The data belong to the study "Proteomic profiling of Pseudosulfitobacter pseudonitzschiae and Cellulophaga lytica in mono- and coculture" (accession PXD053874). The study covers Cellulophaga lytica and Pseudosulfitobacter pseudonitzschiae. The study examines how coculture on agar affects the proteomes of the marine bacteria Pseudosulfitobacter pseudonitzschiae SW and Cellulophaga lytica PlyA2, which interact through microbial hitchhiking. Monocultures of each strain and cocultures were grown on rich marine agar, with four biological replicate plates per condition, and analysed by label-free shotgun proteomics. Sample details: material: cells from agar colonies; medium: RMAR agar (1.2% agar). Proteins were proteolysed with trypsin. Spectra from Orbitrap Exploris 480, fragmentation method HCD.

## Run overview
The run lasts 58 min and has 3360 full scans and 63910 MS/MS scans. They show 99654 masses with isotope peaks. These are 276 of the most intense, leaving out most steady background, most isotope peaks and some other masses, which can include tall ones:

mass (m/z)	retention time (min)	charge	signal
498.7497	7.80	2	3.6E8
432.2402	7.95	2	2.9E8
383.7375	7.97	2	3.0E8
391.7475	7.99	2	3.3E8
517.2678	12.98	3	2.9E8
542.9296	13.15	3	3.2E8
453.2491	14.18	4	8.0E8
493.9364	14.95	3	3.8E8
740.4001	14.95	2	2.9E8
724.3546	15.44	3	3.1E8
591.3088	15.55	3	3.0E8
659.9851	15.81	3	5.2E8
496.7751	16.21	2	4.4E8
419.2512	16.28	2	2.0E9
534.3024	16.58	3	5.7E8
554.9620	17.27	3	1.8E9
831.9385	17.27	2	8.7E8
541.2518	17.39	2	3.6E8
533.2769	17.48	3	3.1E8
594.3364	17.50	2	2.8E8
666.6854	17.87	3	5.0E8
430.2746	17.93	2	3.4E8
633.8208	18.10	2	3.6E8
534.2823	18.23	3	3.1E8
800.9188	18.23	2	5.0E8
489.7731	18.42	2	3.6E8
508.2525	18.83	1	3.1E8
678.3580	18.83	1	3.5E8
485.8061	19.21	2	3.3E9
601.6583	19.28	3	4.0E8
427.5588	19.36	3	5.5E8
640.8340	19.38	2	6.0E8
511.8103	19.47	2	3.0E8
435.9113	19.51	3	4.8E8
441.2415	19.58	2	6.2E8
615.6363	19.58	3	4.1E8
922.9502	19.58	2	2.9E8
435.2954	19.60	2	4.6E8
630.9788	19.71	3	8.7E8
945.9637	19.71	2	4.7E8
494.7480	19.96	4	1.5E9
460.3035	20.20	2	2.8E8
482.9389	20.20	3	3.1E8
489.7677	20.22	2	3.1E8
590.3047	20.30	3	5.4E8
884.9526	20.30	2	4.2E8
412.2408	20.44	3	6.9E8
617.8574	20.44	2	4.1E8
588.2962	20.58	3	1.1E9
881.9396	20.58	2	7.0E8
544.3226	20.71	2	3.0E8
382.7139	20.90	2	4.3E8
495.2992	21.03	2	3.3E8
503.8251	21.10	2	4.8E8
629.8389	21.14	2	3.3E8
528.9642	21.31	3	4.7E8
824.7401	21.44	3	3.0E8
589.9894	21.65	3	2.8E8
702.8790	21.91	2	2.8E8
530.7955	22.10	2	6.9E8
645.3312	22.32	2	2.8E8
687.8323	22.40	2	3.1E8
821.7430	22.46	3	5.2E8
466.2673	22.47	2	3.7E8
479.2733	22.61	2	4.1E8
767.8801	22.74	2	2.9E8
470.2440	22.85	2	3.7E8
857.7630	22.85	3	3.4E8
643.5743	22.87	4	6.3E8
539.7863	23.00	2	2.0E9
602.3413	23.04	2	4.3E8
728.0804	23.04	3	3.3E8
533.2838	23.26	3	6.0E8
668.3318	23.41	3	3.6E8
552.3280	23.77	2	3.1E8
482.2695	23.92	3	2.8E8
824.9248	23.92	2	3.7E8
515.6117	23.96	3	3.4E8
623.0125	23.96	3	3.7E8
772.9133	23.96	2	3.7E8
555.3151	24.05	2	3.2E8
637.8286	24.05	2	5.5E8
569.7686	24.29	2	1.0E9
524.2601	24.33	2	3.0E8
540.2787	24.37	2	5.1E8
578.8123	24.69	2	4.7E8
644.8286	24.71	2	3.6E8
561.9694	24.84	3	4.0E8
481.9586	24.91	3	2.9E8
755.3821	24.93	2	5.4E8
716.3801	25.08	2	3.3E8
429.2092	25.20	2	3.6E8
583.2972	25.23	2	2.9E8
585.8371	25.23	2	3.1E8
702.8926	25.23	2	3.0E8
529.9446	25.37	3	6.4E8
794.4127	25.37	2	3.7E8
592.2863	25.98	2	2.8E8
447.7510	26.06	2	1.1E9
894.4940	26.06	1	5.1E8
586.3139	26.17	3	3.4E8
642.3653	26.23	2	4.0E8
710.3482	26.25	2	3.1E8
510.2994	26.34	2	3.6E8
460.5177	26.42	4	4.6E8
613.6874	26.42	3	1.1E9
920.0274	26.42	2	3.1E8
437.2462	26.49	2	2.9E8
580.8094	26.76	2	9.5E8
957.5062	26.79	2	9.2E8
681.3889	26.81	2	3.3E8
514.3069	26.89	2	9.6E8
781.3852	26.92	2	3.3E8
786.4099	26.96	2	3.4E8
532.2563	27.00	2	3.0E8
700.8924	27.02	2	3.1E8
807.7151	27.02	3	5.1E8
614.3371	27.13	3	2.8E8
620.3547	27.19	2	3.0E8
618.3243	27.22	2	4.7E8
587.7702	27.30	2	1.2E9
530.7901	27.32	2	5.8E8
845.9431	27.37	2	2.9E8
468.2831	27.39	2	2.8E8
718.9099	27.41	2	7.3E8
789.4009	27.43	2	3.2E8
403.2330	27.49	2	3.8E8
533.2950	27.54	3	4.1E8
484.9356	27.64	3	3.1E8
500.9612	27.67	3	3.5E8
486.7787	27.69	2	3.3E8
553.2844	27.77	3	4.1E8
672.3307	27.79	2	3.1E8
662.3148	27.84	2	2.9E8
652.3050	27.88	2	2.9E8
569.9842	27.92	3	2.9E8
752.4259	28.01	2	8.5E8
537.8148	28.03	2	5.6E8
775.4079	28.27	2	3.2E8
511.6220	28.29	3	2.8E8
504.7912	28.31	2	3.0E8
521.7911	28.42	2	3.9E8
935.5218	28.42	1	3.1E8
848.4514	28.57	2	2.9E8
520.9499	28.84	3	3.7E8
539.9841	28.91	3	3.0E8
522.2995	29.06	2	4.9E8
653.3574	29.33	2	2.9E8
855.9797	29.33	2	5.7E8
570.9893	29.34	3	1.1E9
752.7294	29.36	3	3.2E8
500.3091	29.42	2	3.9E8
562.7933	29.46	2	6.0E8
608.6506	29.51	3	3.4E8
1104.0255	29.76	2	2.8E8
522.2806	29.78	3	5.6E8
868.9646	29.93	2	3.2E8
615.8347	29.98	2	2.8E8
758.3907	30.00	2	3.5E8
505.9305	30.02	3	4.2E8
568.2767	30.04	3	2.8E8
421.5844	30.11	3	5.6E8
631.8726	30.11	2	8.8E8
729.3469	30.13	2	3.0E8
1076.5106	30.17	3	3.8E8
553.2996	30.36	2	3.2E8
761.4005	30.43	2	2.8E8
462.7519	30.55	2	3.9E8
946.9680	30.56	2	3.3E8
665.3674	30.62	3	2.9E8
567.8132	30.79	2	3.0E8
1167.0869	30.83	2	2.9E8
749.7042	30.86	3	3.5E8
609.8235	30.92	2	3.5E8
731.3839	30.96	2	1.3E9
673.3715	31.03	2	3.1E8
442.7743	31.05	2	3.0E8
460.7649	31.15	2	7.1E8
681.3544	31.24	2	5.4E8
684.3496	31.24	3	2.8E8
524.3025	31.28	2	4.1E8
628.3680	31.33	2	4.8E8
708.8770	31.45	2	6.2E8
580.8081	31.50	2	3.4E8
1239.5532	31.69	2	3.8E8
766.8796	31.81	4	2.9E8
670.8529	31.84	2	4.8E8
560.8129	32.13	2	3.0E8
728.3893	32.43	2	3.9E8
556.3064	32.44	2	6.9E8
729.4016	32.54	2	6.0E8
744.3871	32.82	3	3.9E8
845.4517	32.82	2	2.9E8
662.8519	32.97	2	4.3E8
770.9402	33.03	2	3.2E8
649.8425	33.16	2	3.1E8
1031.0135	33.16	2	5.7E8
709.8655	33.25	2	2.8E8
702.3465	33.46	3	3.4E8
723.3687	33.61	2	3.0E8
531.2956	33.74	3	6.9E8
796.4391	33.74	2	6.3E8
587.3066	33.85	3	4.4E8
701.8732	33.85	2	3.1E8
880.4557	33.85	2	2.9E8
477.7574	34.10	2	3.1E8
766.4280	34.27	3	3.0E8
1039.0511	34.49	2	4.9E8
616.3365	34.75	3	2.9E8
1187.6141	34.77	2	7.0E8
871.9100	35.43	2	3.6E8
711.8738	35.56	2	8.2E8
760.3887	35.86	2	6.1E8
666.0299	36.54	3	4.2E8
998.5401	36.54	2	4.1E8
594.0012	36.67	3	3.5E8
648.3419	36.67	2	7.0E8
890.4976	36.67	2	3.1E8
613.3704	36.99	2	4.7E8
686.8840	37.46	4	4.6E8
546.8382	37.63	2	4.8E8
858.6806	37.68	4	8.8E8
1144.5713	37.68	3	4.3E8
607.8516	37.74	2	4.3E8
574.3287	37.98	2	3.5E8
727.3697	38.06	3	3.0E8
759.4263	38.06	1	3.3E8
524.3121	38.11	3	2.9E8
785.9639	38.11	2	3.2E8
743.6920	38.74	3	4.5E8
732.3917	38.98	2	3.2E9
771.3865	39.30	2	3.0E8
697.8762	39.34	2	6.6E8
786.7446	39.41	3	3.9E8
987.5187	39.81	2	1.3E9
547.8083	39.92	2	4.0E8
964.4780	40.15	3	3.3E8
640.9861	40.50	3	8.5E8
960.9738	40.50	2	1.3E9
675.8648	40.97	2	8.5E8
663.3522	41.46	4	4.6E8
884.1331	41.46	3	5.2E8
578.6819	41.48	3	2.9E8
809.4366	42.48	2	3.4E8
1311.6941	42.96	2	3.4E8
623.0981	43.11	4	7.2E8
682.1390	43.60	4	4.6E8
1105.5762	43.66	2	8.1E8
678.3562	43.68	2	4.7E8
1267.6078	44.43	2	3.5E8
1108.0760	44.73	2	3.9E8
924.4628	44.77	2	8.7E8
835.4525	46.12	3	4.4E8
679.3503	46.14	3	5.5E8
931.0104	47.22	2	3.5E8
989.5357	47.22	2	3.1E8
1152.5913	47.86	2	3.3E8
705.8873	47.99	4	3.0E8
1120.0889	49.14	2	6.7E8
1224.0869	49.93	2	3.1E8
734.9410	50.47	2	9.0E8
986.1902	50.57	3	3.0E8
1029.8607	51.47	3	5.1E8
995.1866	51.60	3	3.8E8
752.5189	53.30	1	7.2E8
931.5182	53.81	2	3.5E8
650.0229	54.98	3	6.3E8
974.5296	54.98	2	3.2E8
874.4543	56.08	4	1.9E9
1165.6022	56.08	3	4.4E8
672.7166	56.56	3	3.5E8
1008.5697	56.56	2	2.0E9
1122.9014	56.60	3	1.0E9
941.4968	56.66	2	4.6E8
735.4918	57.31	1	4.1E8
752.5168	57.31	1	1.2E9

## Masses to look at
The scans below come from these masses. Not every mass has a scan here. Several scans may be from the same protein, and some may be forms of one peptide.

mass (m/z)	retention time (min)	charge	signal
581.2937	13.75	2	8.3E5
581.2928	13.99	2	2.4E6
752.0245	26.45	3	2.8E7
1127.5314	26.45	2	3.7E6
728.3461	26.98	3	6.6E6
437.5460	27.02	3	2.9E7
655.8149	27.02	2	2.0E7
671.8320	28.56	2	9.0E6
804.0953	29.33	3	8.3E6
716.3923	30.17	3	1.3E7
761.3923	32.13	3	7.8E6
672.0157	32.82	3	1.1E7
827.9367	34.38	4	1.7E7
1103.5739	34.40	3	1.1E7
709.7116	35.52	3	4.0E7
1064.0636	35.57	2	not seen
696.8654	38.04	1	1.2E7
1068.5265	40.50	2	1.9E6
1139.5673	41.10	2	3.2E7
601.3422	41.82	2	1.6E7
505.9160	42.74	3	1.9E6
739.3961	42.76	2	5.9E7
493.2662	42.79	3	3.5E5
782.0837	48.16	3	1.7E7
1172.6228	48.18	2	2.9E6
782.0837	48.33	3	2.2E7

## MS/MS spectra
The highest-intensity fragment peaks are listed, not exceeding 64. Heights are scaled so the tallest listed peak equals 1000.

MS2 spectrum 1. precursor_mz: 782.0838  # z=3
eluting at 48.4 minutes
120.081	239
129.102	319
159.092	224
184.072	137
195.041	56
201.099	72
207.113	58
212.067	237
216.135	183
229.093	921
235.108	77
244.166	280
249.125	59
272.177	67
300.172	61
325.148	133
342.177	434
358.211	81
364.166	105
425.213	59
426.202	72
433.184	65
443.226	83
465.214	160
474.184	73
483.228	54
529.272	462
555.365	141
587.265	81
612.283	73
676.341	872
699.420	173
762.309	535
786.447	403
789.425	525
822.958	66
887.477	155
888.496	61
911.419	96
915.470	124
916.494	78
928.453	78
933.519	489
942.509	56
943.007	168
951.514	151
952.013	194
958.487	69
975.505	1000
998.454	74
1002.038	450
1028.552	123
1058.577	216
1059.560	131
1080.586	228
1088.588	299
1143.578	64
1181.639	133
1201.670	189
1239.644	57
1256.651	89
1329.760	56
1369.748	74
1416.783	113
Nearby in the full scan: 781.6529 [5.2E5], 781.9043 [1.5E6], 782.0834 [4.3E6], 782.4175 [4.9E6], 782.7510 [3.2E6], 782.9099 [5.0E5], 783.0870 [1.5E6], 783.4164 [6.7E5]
Best hit: NNLTQEDISKLIWLFGNNPK, 99%
Source protein: Phosphoribosylformylglycinamidine synthase (purL, F0RIM6)
Annotation:
ion	m/z
imm. F	120.081
y1-H2O+	129.102
imm. W	159.092
a2+	201.099
b2-NH3+	212.067
int(SK)	216.135
b2+	229.093
y2+	244.166
int(IW-CO)	272.177
int(IW)	300.172
b3-NH3+	325.148
b3+	342.177
y3+	358.211
b4-H2O+	425.213
b4-NH3+	426.202
int(FGNN)	433.184
b4+	443.226
int(TQED)	474.184
y5+	529.272
y6+	676.341
y7+	789.425
y14++	822.958
y15++	887.477
b8-NH3+	911.419
y16-H2O++	942.509
y16-NH3++	943.007
y16++	951.514
y16++ isotope	952.013
y8-NH3+	958.487
y8+	975.505
b9-NH3+	998.454
y17++	1002.038
y18++	1058.577
y9+	1088.588
b10+	1143.578
y10+	1201.670
b11+	1256.651
y11+	1329.760
b12+	1369.748
y12+	1416.783

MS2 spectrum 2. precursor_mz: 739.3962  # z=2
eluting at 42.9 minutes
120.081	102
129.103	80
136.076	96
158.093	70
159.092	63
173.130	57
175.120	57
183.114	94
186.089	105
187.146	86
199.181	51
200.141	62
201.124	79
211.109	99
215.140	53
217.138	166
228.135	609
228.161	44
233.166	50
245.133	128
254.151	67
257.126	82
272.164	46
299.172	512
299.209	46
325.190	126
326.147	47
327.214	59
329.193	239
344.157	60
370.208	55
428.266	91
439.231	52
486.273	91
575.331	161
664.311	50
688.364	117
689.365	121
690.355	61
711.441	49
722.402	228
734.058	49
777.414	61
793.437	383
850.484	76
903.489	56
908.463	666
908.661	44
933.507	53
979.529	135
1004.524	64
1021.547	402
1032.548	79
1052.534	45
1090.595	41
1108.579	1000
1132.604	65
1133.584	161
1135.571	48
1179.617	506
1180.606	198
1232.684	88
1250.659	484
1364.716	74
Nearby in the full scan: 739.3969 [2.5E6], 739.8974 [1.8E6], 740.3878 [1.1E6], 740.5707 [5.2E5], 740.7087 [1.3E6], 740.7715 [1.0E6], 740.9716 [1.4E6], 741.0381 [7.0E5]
Best hit: INAASLDAFFVGPR, 99%
Source protein: Phosphoribosylformylglycinamidine synthase (purL, F0RIM6)
Annotation:
ion	m/z
imm. F	120.081
y1-NH3+	158.093
int(SL-CO)	173.130
y1+	175.120
int(SL-H2O)	183.114
int(NA)	186.089
a2+	200.141
int(SL)	201.124
b2-NH3+	211.109
b2+	228.135
int(VGP)	254.151
int(NAA)	257.126
b3+	299.172
y3+	329.193
int(NAAS)	344.157
b4+	370.208
y4+	428.266
b5-H2O+	439.231
y5+	575.331
y6+	722.402
y7+	793.437
y8+	908.463
y9-NH3+	1004.524
y9+	1021.547
y10+	1108.579
y11+	1179.617
y12+	1250.659

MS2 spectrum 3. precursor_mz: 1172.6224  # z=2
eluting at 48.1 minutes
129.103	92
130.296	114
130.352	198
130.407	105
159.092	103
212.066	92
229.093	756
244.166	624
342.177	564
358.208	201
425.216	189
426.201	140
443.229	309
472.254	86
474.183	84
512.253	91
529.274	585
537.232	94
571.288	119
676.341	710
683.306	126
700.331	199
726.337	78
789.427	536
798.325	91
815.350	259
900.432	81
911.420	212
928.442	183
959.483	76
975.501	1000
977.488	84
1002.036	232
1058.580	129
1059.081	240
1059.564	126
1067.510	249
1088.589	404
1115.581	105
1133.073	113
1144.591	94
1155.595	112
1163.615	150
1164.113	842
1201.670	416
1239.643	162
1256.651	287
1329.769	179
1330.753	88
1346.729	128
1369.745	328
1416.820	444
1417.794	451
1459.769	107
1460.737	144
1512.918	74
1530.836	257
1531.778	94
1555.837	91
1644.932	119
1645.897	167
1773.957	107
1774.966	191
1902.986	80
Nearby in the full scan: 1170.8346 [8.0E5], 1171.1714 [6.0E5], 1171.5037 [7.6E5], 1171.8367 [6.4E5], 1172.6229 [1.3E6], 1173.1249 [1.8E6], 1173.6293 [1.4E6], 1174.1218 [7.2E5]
Same neutral mass as scan 1, at another charge and at about the same time. The peaks in common include that scan's y6+, y7+, y8+, y9+, y10+, y11+, y17++ and y18++.
Best hit: NNLTQEDISKLIWLFGNNPK, 99%
Source protein: Phosphoribosylformylglycinamidine synthase (purL, F0RIM6)
Annotation:
ion	m/z
y1-H2O+	129.103
imm. W	159.092
b2-NH3+	212.066
b2+	229.093
y2+	244.166
b3+	342.177
y3+	358.208
b4-H2O+	425.216
b4-NH3+	426.201
b4+	443.229
y4+	472.254
int(TQED)	474.183
y5-NH3+	512.253
y5+	529.274
b5+	571.288
y6+	676.341
b6-NH3+	683.306
b6+	700.331
y7+	789.427
b7-NH3+	798.325
b7+	815.350
b8-NH3+	911.420
b8+	928.442
y8+	975.501
y17++	1002.036
y18++	1058.580
y18++ isotope	1059.081
y9+	1088.589
y19++	1115.581
prec-H2O++	1163.615
prec-NH3++	1164.113
y10+	1201.670
b11-NH3+	1239.643
b11+	1256.651
y11+	1329.769
b12+	1369.745
y12+	1416.820
b13+	1555.837
y14+	1644.932
y15+	1773.957
y15+ isotope	1774.966

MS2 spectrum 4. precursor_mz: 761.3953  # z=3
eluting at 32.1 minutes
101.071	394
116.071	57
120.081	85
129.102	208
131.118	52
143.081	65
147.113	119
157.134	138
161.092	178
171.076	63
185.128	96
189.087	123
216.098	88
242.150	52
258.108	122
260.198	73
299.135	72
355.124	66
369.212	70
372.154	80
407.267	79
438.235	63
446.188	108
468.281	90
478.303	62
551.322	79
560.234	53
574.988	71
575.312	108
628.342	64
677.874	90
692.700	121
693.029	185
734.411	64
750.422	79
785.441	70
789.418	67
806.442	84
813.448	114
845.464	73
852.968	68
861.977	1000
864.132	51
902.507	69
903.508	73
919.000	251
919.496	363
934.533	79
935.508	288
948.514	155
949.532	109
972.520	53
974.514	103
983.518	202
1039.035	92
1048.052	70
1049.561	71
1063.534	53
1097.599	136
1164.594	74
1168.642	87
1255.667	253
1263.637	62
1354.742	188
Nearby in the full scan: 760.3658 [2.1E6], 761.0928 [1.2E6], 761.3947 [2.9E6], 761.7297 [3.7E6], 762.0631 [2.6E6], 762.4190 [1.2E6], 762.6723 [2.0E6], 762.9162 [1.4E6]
Best hit: TSQENPGTIVSAYKDNVAFIK, 99%
Source protein: Phosphoribosylformylglycinamidine synthase (purL, F0RIM6)
Annotation:
ion	m/z
imm. Q	101.071
imm. F	120.081
y1-H2O+	129.102
y1+	147.113
a2+	161.092
b2-H2O+	171.076
b2+	189.087
int(SQ)	216.098
int(QE)	258.108
y2+	260.198
b3-H2O+	299.135
int(PGTI)	369.212
int(QEN)	372.154
y3+	407.267
b4+	446.188
int(PGTIV)	468.281
y4+	478.303
b5+	560.234
y11++	628.342
y12++	677.874
y13++	734.411
y7-NH3+	789.418
y7+	806.442
y15++	813.448
y16-H2O++	852.968
y16++	861.977
y17++	919.000
y17++ isotope	919.496
y8+	934.533
y18-H2O++	974.514
y18++	983.518
y19-NH3++	1039.035
y9+	1097.599
y10+	1168.642
y11+	1255.667
y12+	1354.742

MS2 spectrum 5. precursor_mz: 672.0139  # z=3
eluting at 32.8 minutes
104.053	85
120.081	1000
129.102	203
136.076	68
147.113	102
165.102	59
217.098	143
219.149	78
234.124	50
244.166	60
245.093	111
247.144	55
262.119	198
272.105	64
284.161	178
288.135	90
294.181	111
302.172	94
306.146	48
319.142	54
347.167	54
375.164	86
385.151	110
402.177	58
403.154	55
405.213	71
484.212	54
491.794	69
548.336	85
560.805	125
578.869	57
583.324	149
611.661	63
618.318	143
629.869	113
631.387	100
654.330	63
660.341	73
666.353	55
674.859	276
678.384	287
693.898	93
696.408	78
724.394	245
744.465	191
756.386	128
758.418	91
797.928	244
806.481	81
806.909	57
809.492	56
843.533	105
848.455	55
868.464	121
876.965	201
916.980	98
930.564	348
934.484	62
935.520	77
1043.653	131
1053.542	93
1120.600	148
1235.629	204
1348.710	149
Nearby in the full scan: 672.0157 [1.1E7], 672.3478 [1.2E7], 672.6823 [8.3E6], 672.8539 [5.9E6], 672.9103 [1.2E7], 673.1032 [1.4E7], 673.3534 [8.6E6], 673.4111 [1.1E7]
Best hit: FNGTFVIDGQEKPSSLFK, 99%
Source protein: Phosphoribosylformylglycinamidine synthase (purL, F0RIM6)
Annotation:
ion	m/z
imm. F	120.081
y1-H2O+	129.102
y1+	147.113
int(FV-CO)	219.149
a2+	234.124
b2-NH3+	245.093
int(FV)	247.144
b2+	262.119
int(GTF-H2O)	288.135
y2+	294.181
int(GTF)	306.146
b3+	319.142
b4-H2O+	402.177
int(GTFV)	405.213
y10++	560.805
y11++	618.318
y12-NH3++	666.353
y12++	674.859
y6+	678.384
y13++	724.394
y14++	797.928
y7+	806.481
y15++	848.455
y16++	876.965
y8+	935.520
y10+	1120.600
y11+	1235.629
y12+	1348.710

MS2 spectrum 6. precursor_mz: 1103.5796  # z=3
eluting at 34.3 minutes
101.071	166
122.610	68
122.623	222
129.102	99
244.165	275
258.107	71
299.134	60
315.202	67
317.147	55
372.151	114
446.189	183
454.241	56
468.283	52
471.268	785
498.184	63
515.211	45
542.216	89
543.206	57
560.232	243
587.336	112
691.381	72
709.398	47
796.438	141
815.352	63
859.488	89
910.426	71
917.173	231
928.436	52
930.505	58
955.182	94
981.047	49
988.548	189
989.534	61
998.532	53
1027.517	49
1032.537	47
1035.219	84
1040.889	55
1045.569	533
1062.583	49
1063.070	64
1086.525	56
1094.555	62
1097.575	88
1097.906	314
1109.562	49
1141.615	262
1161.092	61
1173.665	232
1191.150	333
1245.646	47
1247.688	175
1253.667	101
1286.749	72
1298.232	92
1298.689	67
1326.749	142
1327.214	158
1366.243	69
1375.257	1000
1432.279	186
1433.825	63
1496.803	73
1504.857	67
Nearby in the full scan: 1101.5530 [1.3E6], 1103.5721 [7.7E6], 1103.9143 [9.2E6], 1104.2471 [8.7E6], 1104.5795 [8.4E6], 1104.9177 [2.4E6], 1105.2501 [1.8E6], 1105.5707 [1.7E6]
Relative to scan 4, this peptide measures about 1026.55 Da heavier. The peaks in common include that scan's b4+ and b5+. Shifted by that mass, divided by the ion's charge: that scan's y1+ to 1173.665 (y11+ here), y2+ to 1286.749 (y12+ here), y3+ to 1433.825 (y13+ here), y4+ to 1504.857 (y14+ here), y11++ to 1141.615 (y21++ here).
Best hit: TSQENPGTIVSAYKDNVAFIKGPTVTQFAPK, 99%
Source protein: Phosphoribosylformylglycinamidine synthase (purL, F0RIM6)
Annotation:
ion	m/z
imm. Q	101.071
y1-H2O+	129.102
y2+	244.165
int(QE)	258.107
b3-H2O+	299.134
y3+	315.202
b3+	317.147
int(QEN)	372.151
b4+	446.189
int(PGTIV)	468.283
b5-H2O+	542.216
b5-NH3+	543.206
b5+	560.232
y11++	587.336
y6+	691.381
b8+	815.352
y16++	859.488
b9-H2O+	910.426
b9+	928.436
y18++	981.047
y9+	988.548
b10+	1027.517
y29+++	1040.889
y10+	1045.569
y19++	1062.583
prec-H2O+++	1097.575
prec-NH3+++	1097.906
y21++	1141.615
b22++	1161.092
y11+	1173.665
y22++	1191.150
y23++	1247.688
y12+	1286.749
y24++	1298.232
y26-H2O++	1366.243
y26++	1375.257
y27++	1432.279
y13+	1433.825
y28++	1496.803
y14+	1504.857

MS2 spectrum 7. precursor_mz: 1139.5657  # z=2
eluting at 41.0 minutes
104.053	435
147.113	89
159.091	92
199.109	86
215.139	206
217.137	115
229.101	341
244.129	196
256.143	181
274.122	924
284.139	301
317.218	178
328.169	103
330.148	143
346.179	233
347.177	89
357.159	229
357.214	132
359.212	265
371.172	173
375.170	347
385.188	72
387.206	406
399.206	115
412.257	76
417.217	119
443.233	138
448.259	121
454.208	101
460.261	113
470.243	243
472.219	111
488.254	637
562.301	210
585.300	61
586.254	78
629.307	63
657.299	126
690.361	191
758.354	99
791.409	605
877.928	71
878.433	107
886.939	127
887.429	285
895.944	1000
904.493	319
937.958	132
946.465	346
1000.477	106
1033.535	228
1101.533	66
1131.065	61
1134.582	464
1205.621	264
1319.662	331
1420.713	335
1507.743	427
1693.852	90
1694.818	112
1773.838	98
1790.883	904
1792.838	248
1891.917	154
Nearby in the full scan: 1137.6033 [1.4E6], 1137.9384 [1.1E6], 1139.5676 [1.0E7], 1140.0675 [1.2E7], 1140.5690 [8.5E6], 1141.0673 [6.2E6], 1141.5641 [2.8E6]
Best hit: AAMITPWSTNATEITQNMGIK, 99%
Source protein: Phosphoribosylformylglycinamidine synthase (purL, F0RIM6)
Annotation:
ion	m/z
imm. M	104.053
y1+	147.113
imm. W	159.091
int(TP)	199.109
int(IT)	215.139
int(PW-CO)	256.143
b3+	274.122
int(PW)	284.139
y3+	317.218
int(MIT-H2O)	328.169
int(MIT)	346.179
a4+	359.212
int(PWS)	371.172
int(WST)	375.170
int(TPW)	385.188
b4+	387.206
int(AMIT)	417.217
int(MITP)	443.233
y4+	448.259
a5+	460.261
b5-H2O+	470.243
int(TPWS)	472.219
b5+	488.254
y5+	562.301
int(PWSTNA)	657.299
y6+	690.361
y7+	791.409
y16-H2O++	886.939
y16-NH3++	887.429
y16++	895.944
y8+	904.493
y17-NH3++	937.958
y17++	946.465
y9+	1033.535
y10+	1134.582
y11+	1205.621
y12+	1319.662
y13+	1420.713
y14+	1507.743
y16-NH3+	1773.838
y16+	1790.883
y17+	1891.917

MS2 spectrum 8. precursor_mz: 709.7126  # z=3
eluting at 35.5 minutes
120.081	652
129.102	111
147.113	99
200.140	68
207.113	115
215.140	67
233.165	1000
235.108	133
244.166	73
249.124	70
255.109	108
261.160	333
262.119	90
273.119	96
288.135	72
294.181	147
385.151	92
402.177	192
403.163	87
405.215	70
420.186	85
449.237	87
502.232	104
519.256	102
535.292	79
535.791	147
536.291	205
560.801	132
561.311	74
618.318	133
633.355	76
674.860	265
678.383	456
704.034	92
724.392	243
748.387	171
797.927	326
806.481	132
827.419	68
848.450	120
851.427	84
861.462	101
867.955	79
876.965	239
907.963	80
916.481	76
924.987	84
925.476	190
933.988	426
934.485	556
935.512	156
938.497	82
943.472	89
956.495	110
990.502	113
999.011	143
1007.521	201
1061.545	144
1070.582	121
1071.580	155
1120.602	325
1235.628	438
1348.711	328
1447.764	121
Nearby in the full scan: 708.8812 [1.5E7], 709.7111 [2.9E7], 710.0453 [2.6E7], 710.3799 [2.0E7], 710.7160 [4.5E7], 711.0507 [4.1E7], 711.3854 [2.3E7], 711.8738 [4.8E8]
Against scan 5, the neutral mass is about 113.10 Da heavier. The peaks in common include scan 5's y11+, y11++, y12+, y12++, y13++, y14++, y15++ and y16++.
Best hit: IFNGTFVIDGQEKPSSLFK, 99%
Source protein: Phosphoribosylformylglycinamidine synthase (purL, F0RIM6)
Annotation:
ion	m/z
imm. F	120.081
y1-H2O+	129.102
y1+	147.113
a2+	233.165
int(TF)	249.124
int(NGT-H2O)	255.109
b2+	261.160
int(FN)	262.119
int(NGT)	273.119
y2+	294.181
int(GTFV)	405.215
int(FNGT)	420.186
y10++	560.801
y11++	618.318
y12++	674.860
y6+	678.383
prec-NH3+++	704.034
y13++	724.392
y14++	797.927
y7+	806.481
y15++	848.450
y16-H2O++	867.955
y16++	876.965
y17-H2O++	924.987
y17-NH3++	925.476
y17++	933.988
y17++ isotope	934.485
y8+	935.512
b9-NH3+	990.502
y18-NH3++	999.011
b9+	1007.521
y10+	1120.602
y11+	1235.628
y12+	1348.711

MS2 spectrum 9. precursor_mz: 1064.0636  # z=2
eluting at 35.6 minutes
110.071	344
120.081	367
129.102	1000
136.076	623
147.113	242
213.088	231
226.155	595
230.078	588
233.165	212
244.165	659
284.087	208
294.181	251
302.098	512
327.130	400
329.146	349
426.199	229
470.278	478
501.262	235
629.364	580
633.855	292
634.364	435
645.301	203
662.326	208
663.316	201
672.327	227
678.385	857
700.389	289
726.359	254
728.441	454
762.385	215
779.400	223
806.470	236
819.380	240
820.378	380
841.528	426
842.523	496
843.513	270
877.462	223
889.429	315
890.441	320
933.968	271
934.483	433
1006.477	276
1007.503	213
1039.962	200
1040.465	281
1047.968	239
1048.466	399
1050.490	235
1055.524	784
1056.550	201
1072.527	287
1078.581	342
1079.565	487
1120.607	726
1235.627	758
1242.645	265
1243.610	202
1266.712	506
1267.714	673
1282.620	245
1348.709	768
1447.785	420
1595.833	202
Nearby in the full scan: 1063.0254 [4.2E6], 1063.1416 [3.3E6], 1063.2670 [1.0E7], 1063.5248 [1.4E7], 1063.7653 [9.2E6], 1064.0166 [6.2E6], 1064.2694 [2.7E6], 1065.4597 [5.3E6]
The same neutral mass as scan 8, in a different charge state and at about the same time. Shared peaks include scan 8's y1+, y2+, y6+, y7+, y10+, y11+, y12+ and y17++.
Best hit: IFNGTFVIDGQEKPSSLFK, 99%
Source protein: Phosphoribosylformylglycinamidine synthase (purL, F0RIM6)
Annotation:
ion	m/z
imm. F	120.081
y1-H2O+	129.102
y1+	147.113
a2+	233.165
y2+	294.181
b6-H2O+	662.326
b6-NH3+	663.316
y6+	678.385
b7-NH3+	762.385
b7+	779.400
y7+	806.470
y17++	933.968
b9+	1007.503
y10+	1120.607
y11+	1235.627
y12+	1348.709
y13+	1447.785

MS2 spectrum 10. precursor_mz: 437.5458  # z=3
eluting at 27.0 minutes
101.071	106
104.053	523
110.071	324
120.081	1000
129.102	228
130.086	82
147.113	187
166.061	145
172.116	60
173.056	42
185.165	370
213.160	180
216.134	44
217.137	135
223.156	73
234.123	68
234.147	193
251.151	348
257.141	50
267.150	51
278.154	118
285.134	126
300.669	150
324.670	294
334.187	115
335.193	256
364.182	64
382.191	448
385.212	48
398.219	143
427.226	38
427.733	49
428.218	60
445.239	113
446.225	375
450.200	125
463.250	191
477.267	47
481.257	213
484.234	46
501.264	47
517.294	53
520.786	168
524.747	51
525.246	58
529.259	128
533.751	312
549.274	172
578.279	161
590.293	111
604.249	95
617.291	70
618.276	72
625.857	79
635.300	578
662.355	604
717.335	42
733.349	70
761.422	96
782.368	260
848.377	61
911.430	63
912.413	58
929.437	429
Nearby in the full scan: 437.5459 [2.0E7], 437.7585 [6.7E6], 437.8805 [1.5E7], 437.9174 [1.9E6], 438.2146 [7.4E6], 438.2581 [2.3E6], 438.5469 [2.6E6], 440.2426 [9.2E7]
Best hit: MIHFFGDQTSK, 99%
Source protein: Phosphoribosylformylglycinamidine synthase (purL, F0RIM6)
Annotation:
ion	m/z
imm. Q	101.071
imm. M	104.053
imm. H	110.071
imm. F	120.081
y1-H2O+	129.102
y1-NH3+	130.086
y1+	147.113
int(GD)	173.056
y2-H2O+	216.134
a2+	217.137
int(IH-CO)	223.156
y2+	234.147
int(IH)	251.151
int(HF-CO)	257.141
int(HF)	285.134
y3+	335.193
b3-H2O+	364.182
b3+	382.191
int(IHF)	398.219
y4-H2O+	445.239
y4-NH3+	446.225
y4+	463.250
a4+	501.264
y9-H2O++	524.747
y9-H2O++ isotope	525.246
b4+	529.259
y9++	533.751
y5+	578.279
y10++	590.293
y6-H2O+	617.291
y6-NH3+	618.276
y6+	635.300
b6+	733.349
y7+	782.368
b7+	848.377
y8-H2O+	911.430
y8-NH3+	912.413
y8+	929.437

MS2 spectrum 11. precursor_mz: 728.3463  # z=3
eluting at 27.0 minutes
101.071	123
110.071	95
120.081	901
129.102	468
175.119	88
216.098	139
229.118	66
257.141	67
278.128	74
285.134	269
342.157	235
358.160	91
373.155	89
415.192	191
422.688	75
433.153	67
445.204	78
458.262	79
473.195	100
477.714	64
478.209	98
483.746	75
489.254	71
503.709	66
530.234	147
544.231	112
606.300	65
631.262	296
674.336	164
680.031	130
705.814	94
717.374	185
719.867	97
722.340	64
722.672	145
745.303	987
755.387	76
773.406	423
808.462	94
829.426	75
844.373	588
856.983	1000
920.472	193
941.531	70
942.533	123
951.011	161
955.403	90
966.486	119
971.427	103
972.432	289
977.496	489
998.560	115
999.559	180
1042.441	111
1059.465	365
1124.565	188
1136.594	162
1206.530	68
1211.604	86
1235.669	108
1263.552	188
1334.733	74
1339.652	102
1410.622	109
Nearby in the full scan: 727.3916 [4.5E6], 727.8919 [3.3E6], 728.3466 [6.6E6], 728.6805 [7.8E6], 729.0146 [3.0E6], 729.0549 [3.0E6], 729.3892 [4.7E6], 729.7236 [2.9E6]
Best hit: KLTDSEVFGFSQVNSEHCR, 90%
Source protein: Phosphoribosylformylglycinamidine synthase (purL, F0RIM6)
Annotation:
ion	m/z
imm. Q	101.071
imm. H	110.071
imm. F	120.081
y1+	175.119
int(SQ)	216.098
int(EV)	229.118
y2+	278.128
y6++	373.155
y3+	415.192
y7++	422.688
b4+	458.262
y8-H2O++	477.714
y8-NH3++	478.209
b9++	489.254
y9++	530.234
y4+	544.231
b11++	606.300
y5+	631.262
b6+	674.336
y12++	705.814
b13++	719.867
prec-H2O+++	722.340
prec-NH3+++	722.672
y6+	745.303
b7-H2O+	755.387
b7+	773.406
y7+	844.373
b8+	920.472
y8-NH3+	955.403
y17++	971.427
y8+	972.432
b9+	977.496
y9-NH3+	1042.441
y9+	1059.465
b10+	1124.565
y10+	1206.530
b11+	1211.604
y11+	1263.552
b12+	1339.652
y12+	1410.622

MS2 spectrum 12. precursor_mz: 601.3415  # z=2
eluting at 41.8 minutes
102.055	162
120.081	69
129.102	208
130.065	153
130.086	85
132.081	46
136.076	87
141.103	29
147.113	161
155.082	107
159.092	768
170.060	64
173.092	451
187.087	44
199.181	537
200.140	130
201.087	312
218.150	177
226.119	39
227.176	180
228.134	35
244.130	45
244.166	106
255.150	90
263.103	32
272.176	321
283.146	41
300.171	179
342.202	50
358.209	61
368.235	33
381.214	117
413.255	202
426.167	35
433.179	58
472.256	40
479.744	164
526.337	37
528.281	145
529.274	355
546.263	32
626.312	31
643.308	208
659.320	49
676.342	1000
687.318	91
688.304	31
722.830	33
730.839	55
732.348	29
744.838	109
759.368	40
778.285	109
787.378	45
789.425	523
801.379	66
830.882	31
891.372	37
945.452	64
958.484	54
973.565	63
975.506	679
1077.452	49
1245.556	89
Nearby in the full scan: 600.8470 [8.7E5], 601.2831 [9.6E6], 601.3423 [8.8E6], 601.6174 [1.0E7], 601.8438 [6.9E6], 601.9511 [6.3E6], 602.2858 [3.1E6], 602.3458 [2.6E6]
Compared with scan 1, this peptide measures about 1142.56 Da lighter. Shared peaks include that scan's y2+, y3+, y5+, y6+, y7+ and y8+.
Best hit: LIWLFGNNPK, 99%
Source protein: Phosphoribosylformylglycinamidine synthase (purL, F0RIM6)
Annotation:
ion	m/z
imm. F	120.081
y1-H2O+	129.102
y1-NH3+	130.086
y1+	147.113
imm. W	159.092
a2+	199.181
b2+	227.176
y2+	244.166
int(IW-CO)	272.176
int(IW)	300.171
y3+	358.209
b3+	413.255
y4+	472.256
y8-NH3++	479.744
b4+	526.337
y5+	529.274
y6-NH3+	659.320
y6+	676.342
y7+	789.425
y8-NH3+	958.484
y8+	975.506

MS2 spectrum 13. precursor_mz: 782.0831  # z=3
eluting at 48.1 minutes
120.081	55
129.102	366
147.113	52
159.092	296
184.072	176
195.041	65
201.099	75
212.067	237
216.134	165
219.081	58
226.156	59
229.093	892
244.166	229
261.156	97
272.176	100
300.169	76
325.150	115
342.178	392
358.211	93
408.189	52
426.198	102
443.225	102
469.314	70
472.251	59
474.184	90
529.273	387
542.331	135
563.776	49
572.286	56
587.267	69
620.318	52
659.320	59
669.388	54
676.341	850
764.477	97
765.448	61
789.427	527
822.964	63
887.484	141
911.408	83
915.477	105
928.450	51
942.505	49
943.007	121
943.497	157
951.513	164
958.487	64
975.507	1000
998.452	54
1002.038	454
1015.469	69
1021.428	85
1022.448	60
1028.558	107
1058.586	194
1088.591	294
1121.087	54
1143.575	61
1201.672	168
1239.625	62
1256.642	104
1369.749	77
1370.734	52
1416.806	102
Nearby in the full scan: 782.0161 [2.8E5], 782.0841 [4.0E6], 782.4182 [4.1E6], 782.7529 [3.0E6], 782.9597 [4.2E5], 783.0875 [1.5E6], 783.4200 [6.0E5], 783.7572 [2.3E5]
Same precursor as scan 1 and at about the same time. Recurring here: that scan's y9+, y10+, y12+, y14++, y15++, y16++, y17++ and y18++.
Best hit: NNLTQEDISKLIWLFGNNPK, 99%
Source protein: Phosphoribosylformylglycinamidine synthase (purL, F0RIM6)
Annotation:
ion	m/z
imm. F	120.081
y1-H2O+	129.102
y1+	147.113
imm. W	159.092
a2+	201.099
b2-NH3+	212.067
int(SK)	216.134
y2-H2O+	226.156
b2+	229.093
y2+	244.166
int(IW-CO)	272.176
int(IW)	300.169
b3-NH3+	325.150
b3+	342.178
y3+	358.211
b4-NH3+	426.198
b4+	443.225
y4+	472.251
int(TQED)	474.184
y5+	529.273
b10-NH3++	563.776
b10++	572.286
b11-NH3++	620.318
y6-NH3+	659.320
y6+	676.341
y13++	765.448
y7+	789.427
y14++	822.964
y15++	887.484
b8-NH3+	911.408
b8+	928.450
y16-H2O++	942.505
y16-NH3++	943.007
y16++	951.513
y8-NH3+	958.487
y8+	975.507
b9-NH3+	998.452
y17++	1002.038
b9+	1015.469
y18++	1058.586
y9+	1088.591
b10+	1143.575
y10+	1201.672
b11-NH3+	1239.625
b11+	1256.642
b12+	1369.749
y12+	1416.806

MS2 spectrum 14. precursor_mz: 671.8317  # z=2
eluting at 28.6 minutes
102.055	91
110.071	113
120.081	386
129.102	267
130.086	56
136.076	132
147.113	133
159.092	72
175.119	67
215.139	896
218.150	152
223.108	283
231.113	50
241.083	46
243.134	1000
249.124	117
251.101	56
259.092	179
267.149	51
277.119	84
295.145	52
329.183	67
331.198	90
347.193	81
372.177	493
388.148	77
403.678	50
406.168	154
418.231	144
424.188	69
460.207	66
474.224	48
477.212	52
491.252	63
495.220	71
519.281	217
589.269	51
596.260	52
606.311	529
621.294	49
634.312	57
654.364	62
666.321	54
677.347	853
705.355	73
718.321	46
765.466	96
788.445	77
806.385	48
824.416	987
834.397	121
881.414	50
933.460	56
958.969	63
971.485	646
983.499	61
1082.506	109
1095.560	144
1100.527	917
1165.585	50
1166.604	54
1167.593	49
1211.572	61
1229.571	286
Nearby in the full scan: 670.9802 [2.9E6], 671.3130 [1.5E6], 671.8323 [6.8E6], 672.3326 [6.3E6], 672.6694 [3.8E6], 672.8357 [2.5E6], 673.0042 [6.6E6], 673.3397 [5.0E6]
Best hit: IEEFFASTAEAK, 99%
Source protein: Phosphoribosylformylglycinamidine synthase (purL, F0RIM6)
Annotation:
ion	m/z
imm. E	102.055
imm. F	120.081
y1-H2O+	129.102
y1-NH3+	130.086
y1+	147.113
a2+	215.139
y2+	218.150
int(EE-H2O)	241.083
b2+	243.134
int(EF-CO)	249.124
int(EE)	259.092
int(EF)	277.119
y6-NH3++	295.145
y3-H2O+	329.183
y3+	347.193
b3+	372.177
y4+	418.231
int(EFF)	424.188
y5+	519.281
y6+	606.311
b5+	666.321
y7+	677.347
y8+	824.416
y9+	971.485
y10+	1100.527
y11+	1229.571

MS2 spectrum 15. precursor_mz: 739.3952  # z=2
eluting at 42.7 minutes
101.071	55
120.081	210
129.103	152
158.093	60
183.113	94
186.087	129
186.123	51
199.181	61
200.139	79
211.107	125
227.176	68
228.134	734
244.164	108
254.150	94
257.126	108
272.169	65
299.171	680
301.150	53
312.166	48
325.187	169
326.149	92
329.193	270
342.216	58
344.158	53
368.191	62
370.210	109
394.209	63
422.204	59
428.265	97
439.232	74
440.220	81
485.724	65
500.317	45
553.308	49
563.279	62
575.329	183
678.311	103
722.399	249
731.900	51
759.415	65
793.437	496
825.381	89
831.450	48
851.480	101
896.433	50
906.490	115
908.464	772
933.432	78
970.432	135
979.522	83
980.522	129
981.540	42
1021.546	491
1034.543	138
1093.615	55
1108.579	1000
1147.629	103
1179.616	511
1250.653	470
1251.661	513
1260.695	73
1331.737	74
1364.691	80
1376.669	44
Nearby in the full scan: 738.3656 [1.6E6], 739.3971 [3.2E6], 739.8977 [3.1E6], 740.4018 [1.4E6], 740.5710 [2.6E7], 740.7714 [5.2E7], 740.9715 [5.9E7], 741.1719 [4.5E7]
Same precursor as scan 2 and at about the same time. The peaks in common include scan 2's y5+, y6+, y7+, y8+, y9+, y10+, y11+ and y12+.
Best hit: INAASLDAFFVGPR, 99%
Source protein: Phosphoribosylformylglycinamidine synthase (purL, F0RIM6)
Annotation:
ion	m/z
imm. F	120.081
y1-NH3+	158.093
int(NA)	186.087
a2+	200.139
b2-NH3+	211.107
b2+	228.134
int(VGP)	254.150
int(NAA)	257.126
y2+	272.169
b3+	299.171
y3-NH3+	312.166
y3+	329.193
a4+	342.216
int(NAAS)	344.158
b4+	370.210
y4+	428.265
b5-H2O+	439.232
y5+	575.329
y6+	722.399
y7+	793.437
y8+	908.464
y9+	1021.546
y10+	1108.579
y11+	1179.616
y12+	1250.653
y12+ isotope	1251.661
y13+	1364.691

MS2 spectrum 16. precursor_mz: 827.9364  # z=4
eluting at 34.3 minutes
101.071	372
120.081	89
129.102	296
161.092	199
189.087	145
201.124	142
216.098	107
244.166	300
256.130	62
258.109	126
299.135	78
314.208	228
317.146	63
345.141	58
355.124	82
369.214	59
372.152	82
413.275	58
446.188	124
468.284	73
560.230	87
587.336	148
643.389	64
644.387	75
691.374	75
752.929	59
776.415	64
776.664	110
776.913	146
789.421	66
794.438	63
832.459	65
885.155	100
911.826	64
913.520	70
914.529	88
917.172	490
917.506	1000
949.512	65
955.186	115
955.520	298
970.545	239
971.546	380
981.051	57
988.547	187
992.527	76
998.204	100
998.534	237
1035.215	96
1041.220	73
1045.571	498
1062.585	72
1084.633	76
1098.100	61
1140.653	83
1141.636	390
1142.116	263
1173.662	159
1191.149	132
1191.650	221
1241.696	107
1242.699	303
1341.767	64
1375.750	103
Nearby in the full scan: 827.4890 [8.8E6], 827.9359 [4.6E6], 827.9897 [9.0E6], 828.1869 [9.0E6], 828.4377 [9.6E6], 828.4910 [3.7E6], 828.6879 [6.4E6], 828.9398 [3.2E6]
Same neutral mass as scan 6, at another charge and at about the same time. The peaks in common include that scan's y6+, y9+, y10+, y11+, y11++, y18++, y19++ and y22++.
Best hit: TSQENPGTIVSAYKDNVAFIKGPTVTQFAPK, 90%
Source protein: Phosphoribosylformylglycinamidine synthase (purL, F0RIM6)
Annotation:
ion	m/z
imm. Q	101.071
imm. F	120.081
y1-H2O+	129.102
a2+	161.092
b2+	189.087
y2+	244.166
int(PGT)	256.130
b3-H2O+	299.135
int(TIV)	314.208
b3+	317.146
int(SQE)	345.141
int(PGTI)	369.214
int(QEN)	372.152
b4+	446.188
int(PGTIV)	468.284
b5+	560.230
y11++	587.336
y6+	691.374
y14++	752.929
y22+++	794.438
y26+++	917.172
y26+++ isotope	917.506
y27+++	955.186
y27+++ isotope	955.520
y9-H2O+	970.545
y18++	981.051
y9+	988.547
y28+++	998.204
y28+++ isotope	998.534
y10+	1045.571
y19++	1062.585
y20++	1098.100
y11+	1173.662
y22++	1191.149
y22++ isotope	1191.650

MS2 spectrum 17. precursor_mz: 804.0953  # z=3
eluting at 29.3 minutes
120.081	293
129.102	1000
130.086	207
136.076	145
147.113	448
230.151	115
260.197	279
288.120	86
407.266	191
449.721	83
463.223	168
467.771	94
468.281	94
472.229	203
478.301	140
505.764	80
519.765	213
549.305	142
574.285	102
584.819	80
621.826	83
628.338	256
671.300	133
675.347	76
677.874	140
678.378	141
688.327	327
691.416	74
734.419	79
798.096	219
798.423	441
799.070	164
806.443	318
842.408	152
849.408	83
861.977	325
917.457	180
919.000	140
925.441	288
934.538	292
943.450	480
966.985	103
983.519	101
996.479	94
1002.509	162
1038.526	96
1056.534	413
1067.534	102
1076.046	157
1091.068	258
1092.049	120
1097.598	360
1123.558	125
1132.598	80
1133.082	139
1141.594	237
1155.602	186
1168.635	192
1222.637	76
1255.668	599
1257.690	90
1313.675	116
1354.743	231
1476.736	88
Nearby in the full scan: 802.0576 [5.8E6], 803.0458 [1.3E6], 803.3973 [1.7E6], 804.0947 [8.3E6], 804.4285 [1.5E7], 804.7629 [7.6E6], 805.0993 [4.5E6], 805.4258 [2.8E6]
Against scan 4, the neutral mass is about 128.10 Da heavier. Recurring here: scan 4's y11+, y11++, y12+, y12++, y13++, y16++, y17++ and y18++. Shifted by that mass: that scan's b4+ to 574.285 (b5+ here), b5+ to 688.327 (b6+ here).
Best hit: KTSQENPGTIVSAYKDNVAFIK, 99%
Source protein: Phosphoribosylformylglycinamidine synthase (purL, F0RIM6)
Annotation:
ion	m/z
imm. F	120.081
y1-H2O+	129.102
y1-NH3+	130.086
imm. Y	136.076
y1+	147.113
b2+	230.151
y2+	260.197
y3+	407.266
b9-H2O++	463.223
y8++	467.771
int(PGTIV)	468.281
b9++	472.229
y4+	478.301
b10-H2O++	519.765
y9++	549.305
b5+	574.285
y10++	584.819
b12++	621.826
y11++	628.338
b6-NH3+	671.300
y12++	677.874
y12++ isotope	678.378
b6+	688.327
y6+	691.416
y13++	734.419
prec-H2O+++	798.096
prec-NH3+++	798.423
y7+	806.443
b8+	842.408
y16++	861.977
b17++	917.457
y17++	919.000
b9-H2O+	925.441
y8+	934.538
b9+	943.450
b18++	966.985
y18++	983.519
b19++	1002.509
b10-H2O+	1038.526
b10+	1056.534
b20-NH3++	1067.534
b20++	1076.046
y20++	1091.068
y9+	1097.598
y21-NH3++	1133.082
y21++	1141.594
b11+	1155.602
y10+	1168.635
y11+	1255.668
b13+	1313.675
y12+	1354.743
b14+	1476.736

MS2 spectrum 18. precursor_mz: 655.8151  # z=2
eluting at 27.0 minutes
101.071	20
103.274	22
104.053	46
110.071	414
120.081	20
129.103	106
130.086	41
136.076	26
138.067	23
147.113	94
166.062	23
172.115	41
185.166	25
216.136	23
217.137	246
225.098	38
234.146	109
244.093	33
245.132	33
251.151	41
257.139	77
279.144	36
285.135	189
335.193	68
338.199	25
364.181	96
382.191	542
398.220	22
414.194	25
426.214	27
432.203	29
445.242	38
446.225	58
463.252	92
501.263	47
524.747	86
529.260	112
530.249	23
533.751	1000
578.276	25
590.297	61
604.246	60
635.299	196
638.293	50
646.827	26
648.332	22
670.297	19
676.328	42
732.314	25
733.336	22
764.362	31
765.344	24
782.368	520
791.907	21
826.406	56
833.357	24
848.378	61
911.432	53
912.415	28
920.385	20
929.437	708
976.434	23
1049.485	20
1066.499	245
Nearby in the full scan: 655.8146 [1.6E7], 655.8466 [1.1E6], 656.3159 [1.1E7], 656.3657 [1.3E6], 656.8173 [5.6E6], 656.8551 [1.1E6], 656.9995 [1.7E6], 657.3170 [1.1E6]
Same neutral mass as scan 10, in a different charge state and at about the same time. Recurring here: scan 10's y3+, y4+, y5+, y6+, y7+, y8+, y9++ and y10++.
Best hit: MIHFFGDQTSK, 99%
Source protein: Phosphoribosylformylglycinamidine synthase (purL, F0RIM6)
Annotation:
ion	m/z
imm. Q	101.071
imm. M	104.053
imm. H	110.071
imm. F	120.081
y1-H2O+	129.103
y1-NH3+	130.086
y1+	147.113
y2-H2O+	216.136
a2+	217.137
y2+	234.146
int(DQ)	244.093
b2+	245.132
int(IH)	251.151
int(HF-CO)	257.139
int(HF)	285.135
y3+	335.193
b3-H2O+	364.181
b3+	382.191
int(IHF)	398.220
int(HFF)	432.203
y4-H2O+	445.242
y4-NH3+	446.225
y4+	463.252
a4+	501.263
y9-H2O++	524.747
b4+	529.260
y9++	533.751
y5+	578.276
y10++	590.297
y6+	635.299
a5+	648.332
b5+	676.328
y7-H2O+	764.362
y7-NH3+	765.344
y7+	782.368
b7+	848.378
y8-H2O+	911.432
y8-NH3+	912.415
y8+	929.437
b8+	976.434
y9+	1066.499

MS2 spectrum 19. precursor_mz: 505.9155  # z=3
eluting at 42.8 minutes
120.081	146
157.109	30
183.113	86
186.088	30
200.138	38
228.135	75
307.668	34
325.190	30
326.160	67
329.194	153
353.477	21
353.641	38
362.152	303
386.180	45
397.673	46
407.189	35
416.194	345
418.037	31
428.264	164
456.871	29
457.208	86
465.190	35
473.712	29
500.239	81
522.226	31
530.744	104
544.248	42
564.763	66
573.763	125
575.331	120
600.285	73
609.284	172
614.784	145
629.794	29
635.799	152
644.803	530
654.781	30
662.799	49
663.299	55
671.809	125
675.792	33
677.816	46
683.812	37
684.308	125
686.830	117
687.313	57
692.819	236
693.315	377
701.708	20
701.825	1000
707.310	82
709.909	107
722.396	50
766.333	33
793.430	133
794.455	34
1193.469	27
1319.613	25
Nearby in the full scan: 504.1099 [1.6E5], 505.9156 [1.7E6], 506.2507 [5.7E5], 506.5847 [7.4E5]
Relative to scan 2, this peptide measures about 37.95 Da heavier. Recurring here: that scan's b2+, y3+, y4+, y5+, y6+ and y7+.
Best hit: INAASLDAFFVGPR with a calcium ion in place of two protons (+37.947 Da); the site is not settled, 90%
Source protein: Phosphoribosylformylglycinamidine synthase (purL, F0RIM6)
Annotation:
ion	m/z
imm. F	120.081
y1-H2O+	157.109
int(NA)	186.088
a2+	200.138
b2+	228.135
y3+	329.194
y4+	428.264
y8-NH3++	465.190
y8++	473.712
prec-NH3+++	500.239
y10-H2O++	564.763
y10++	573.763
y5+	575.331
y11-H2O++	600.285
y11++	609.284
y12-H2O++	635.799
y12++	644.803
y13-H2O++	692.819
y13-NH3++	693.315
y13++	701.825
y6+	722.396
y7+	793.430

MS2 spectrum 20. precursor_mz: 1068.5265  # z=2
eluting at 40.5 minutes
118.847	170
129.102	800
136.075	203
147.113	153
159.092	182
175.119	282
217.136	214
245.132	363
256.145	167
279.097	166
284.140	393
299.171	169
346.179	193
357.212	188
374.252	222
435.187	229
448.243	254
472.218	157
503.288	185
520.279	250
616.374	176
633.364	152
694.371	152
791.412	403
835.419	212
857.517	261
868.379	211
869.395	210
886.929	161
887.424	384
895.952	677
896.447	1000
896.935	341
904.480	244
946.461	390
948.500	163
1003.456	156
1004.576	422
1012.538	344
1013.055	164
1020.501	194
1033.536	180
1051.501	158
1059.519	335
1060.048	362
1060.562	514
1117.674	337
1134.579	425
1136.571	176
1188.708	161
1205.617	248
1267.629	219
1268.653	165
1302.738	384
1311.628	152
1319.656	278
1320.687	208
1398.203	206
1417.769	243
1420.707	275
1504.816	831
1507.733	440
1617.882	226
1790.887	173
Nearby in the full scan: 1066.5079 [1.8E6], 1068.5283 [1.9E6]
Against scan 7, this peptide measures about 142.08 Da lighter. The peaks in common include scan 7's y10+, y11+, y12+, y13+, y14+, y16+, y16++ and y17++. Shifted by that mass: scan 7's b4+ to 245.132 (b2+ here), b5+ to 346.179 (b3+ here).
Best hit: MITPWSTNATEITQNMGIK, 99%
Source protein: Phosphoribosylformylglycinamidine synthase (purL, F0RIM6)
Annotation:
ion	m/z
y1-H2O+	129.102
y1+	147.113
imm. W	159.092
a2+	217.136
b2+	245.132
b3+	346.179
int(TPWS)	472.218
y7+	791.412
y16-H2O++	886.929
y16-NH3++	887.424
y16++	895.952
y16++ isotope	896.447
y8+	904.480
y17++	946.461
y9+	1033.536
prec-H2O++	1059.519
y10+	1134.579
y11+	1205.617
y12+	1319.656
y13+	1420.707
y14+	1507.733
y16+	1790.887

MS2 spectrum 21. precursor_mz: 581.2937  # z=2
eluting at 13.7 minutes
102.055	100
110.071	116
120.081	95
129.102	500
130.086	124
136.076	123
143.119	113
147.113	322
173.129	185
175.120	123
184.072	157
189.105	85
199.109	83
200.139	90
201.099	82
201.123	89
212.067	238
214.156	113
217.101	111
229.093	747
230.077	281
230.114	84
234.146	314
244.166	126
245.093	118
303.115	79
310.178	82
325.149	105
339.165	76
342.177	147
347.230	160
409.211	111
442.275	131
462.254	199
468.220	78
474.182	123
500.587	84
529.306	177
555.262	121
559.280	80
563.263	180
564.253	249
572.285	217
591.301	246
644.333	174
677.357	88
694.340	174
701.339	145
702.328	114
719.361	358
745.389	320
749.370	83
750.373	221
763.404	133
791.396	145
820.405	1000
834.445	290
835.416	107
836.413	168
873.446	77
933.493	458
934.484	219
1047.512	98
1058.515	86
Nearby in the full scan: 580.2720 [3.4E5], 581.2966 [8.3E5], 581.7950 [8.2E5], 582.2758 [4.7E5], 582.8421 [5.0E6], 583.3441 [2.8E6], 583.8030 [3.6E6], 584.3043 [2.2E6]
Against scan 13, this peptide measures about 1182.65 Da lighter. Shared peaks include scan 13's b2+, b3+ and y1+. Moved by the same mass: scan 13's y12+ to 234.146 (y2+ here).
Best hit: NNLTQEDISK, 99%
Source protein: Phosphoribosylformylglycinamidine synthase (purL, F0RIM6)
Annotation:
ion	m/z
imm. E	102.055
y1-H2O+	129.102
y1-NH3+	130.086
y1+	147.113
int(IS-CO)	173.129
a2+	201.099
int(IS)	201.123
b2-NH3+	212.067
b2+	229.093
int(TQ)	230.114
y2+	234.146
b3-NH3+	325.149
b3+	342.177
y3+	347.230
y4+	462.254
int(TQED)	474.182
prec-H2O++	572.285
y5+	591.301
y6-H2O+	701.339
y6-NH3+	702.328
y6+	719.361
y7+	820.405
y8+	933.493

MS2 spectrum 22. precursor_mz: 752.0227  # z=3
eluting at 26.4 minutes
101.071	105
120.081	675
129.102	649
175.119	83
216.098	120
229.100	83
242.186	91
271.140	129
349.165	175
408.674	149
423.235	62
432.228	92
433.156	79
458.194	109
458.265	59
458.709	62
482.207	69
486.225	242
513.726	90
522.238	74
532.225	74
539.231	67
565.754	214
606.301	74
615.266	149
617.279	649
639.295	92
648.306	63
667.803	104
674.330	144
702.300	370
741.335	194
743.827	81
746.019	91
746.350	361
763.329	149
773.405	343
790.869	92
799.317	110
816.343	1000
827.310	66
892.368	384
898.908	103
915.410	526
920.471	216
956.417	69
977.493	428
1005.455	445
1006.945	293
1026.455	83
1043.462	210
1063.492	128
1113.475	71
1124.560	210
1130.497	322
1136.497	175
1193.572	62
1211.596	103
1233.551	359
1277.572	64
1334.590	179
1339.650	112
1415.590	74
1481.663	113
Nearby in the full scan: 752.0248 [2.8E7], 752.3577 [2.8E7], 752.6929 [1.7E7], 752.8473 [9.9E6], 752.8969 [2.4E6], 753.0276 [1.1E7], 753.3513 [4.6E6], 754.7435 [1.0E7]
Against scan 11, this peptide measures about 71.03 Da heavier. Recurring here: scan 11's b7+, b8+, b9+, b10+, b11+, b11++, b12+ and y1+. Shifted by that mass: that scan's y2+ to 349.165, y3+ to 486.225, y4+ to 615.266, y5+ to 702.300, y6+ to 816.343.
Best hit: KLTDSEVFGFSQVNSEHC[+71.0371]R, 90%
Source protein: Phosphoribosylformylglycinamidine synthase (purL, F0RIM6)
Annotation:
ion	m/z
imm. Q	101.071
imm. F	120.081
y1+	175.119
int(SQ)	216.098
b2+	242.186
y2+	349.165
y6++	408.674
int(TDSE)	433.156
b4+	458.265
y3+	486.225
y8-NH3++	513.726
y8++	522.238
y9++	565.754
b11++	606.301
y4+	615.266
y10++	639.295
y11++	667.803
b6+	674.330
y5+	702.300
y12++	741.335
prec-H2O+++	746.019
prec-NH3+++	746.350
b7+	773.405
y13++	790.869
y6-NH3+	799.317
y6+	816.343
y15++	898.908
y7+	915.410
b8+	920.471
y16++	956.417
b9+	977.493
y17++	1006.945
y8+	1043.462
y18++	1063.492
y9-NH3+	1113.475
b10+	1124.560
y9+	1130.497
b11-H2O+	1193.572
b11+	1211.596
y10+	1277.572
y11+	1334.590
b12+	1339.650
y12+	1481.663
Likely also present: VGNPMLEDTDMGPK, charge 2, m/z 752.35; its peaks: b3+ 271.140, y4+ 432.228, y6+ 648.306, y7+ 763.329, y8+ 892.368, y9+ 1005.455, y10+ 1136.497, y11+ 1233.551

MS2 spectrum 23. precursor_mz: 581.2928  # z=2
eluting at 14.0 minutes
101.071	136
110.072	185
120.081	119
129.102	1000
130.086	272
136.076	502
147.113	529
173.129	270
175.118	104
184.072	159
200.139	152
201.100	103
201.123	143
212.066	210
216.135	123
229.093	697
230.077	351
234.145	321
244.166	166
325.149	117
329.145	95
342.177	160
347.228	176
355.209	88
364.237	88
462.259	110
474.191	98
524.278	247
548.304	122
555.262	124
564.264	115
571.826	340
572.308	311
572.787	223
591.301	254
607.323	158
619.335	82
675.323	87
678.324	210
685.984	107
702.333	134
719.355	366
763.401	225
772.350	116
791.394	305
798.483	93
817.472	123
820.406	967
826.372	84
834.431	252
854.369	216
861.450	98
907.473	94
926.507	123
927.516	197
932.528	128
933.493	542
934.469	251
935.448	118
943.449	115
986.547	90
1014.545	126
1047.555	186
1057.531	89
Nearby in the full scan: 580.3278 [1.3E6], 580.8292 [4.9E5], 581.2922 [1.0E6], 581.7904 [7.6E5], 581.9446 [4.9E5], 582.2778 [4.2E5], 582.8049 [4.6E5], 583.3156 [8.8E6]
The same precursor as scan 21 and at about the same time. Shared peaks include scan 21's y1+, y2+, y3+, y4+, y5+, y6+, y7+ and y8+.
Best hit: NNLTQEDISK, 99%
Source protein: Phosphoribosylformylglycinamidine synthase (purL, F0RIM6)
Annotation:
ion	m/z
imm. Q	101.071
y1-H2O+	129.102
y1-NH3+	130.086
y1+	147.113
a2+	201.100
b2-NH3+	212.066
y2-H2O+	216.135
b2+	229.093
y2+	234.145
b3-NH3+	325.149
b3+	342.177
y3+	347.228
y4+	462.259
y9++	524.278
prec-NH3++	572.787
y5+	591.301
y6-NH3+	702.333
y6+	719.355
y7+	820.406
y8+	933.493

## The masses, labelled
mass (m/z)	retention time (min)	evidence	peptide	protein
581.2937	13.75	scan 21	NNLTQEDISK	purL
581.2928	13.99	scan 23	NNLTQEDISK	purL
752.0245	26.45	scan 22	KLTDSEVFGFSQVNSEHC[+71.0371]R	purL
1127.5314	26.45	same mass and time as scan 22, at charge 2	KLTDSEVFGFSQVNSEHC[+71.0371]R	purL
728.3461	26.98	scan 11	KLTDSEVFGFSQVNSEHCR	purL
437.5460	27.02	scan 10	MIHFFGDQTSK	purL
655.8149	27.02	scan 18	MIHFFGDQTSK	purL
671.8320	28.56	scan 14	IEEFFASTAEAK	purL
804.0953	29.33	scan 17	KTSQENPGTIVSAYKDNVAFIK	purL
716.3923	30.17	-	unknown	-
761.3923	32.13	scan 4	TSQENPGTIVSAYKDNVAFIK	purL
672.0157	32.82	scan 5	FNGTFVIDGQEKPSSLFK	purL
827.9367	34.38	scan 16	TSQENPGTIVSAYKDNVAFIKGPTVTQFAPK	purL
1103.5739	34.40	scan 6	TSQENPGTIVSAYKDNVAFIKGPTVTQFAPK	purL
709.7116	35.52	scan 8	IFNGTFVIDGQEKPSSLFK	purL
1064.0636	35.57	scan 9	IFNGTFVIDGQEKPSSLFK	purL
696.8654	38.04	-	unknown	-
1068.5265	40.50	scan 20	MITPWSTNATEITQNMGIK	purL
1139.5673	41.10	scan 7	AAMITPWSTNATEITQNMGIK	purL
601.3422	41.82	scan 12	LIWLFGNNPK	purL
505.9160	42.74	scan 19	INAASLDAFFVGPR plus a calcium ion in place of two protons (+37.947 Da), site not determined	purL
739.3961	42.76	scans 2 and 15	INAASLDAFFVGPR	purL
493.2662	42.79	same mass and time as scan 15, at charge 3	INAASLDAFFVGPR	purL
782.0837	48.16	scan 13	NNLTQEDISKLIWLFGNNPK	purL
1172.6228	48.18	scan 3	NNLTQEDISKLIWLFGNNPK	purL
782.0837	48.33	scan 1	NNLTQEDISKLIWLFGNNPK	purL

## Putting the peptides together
- Scans 1, 2, 3, 4, 5, 6, 7, 8, 9, 10, 11, 12, 13, 14, 15, 16, 17, 18, 19, 20, 21, 22 and 23: 14 peptides of Phosphoribosylformylglycinamidine synthase (purL, F0RIM6). These scans cover residues 13-23, 31-85, 90-101, 163-181, 184-202 and 206-237 of its 1231 residues.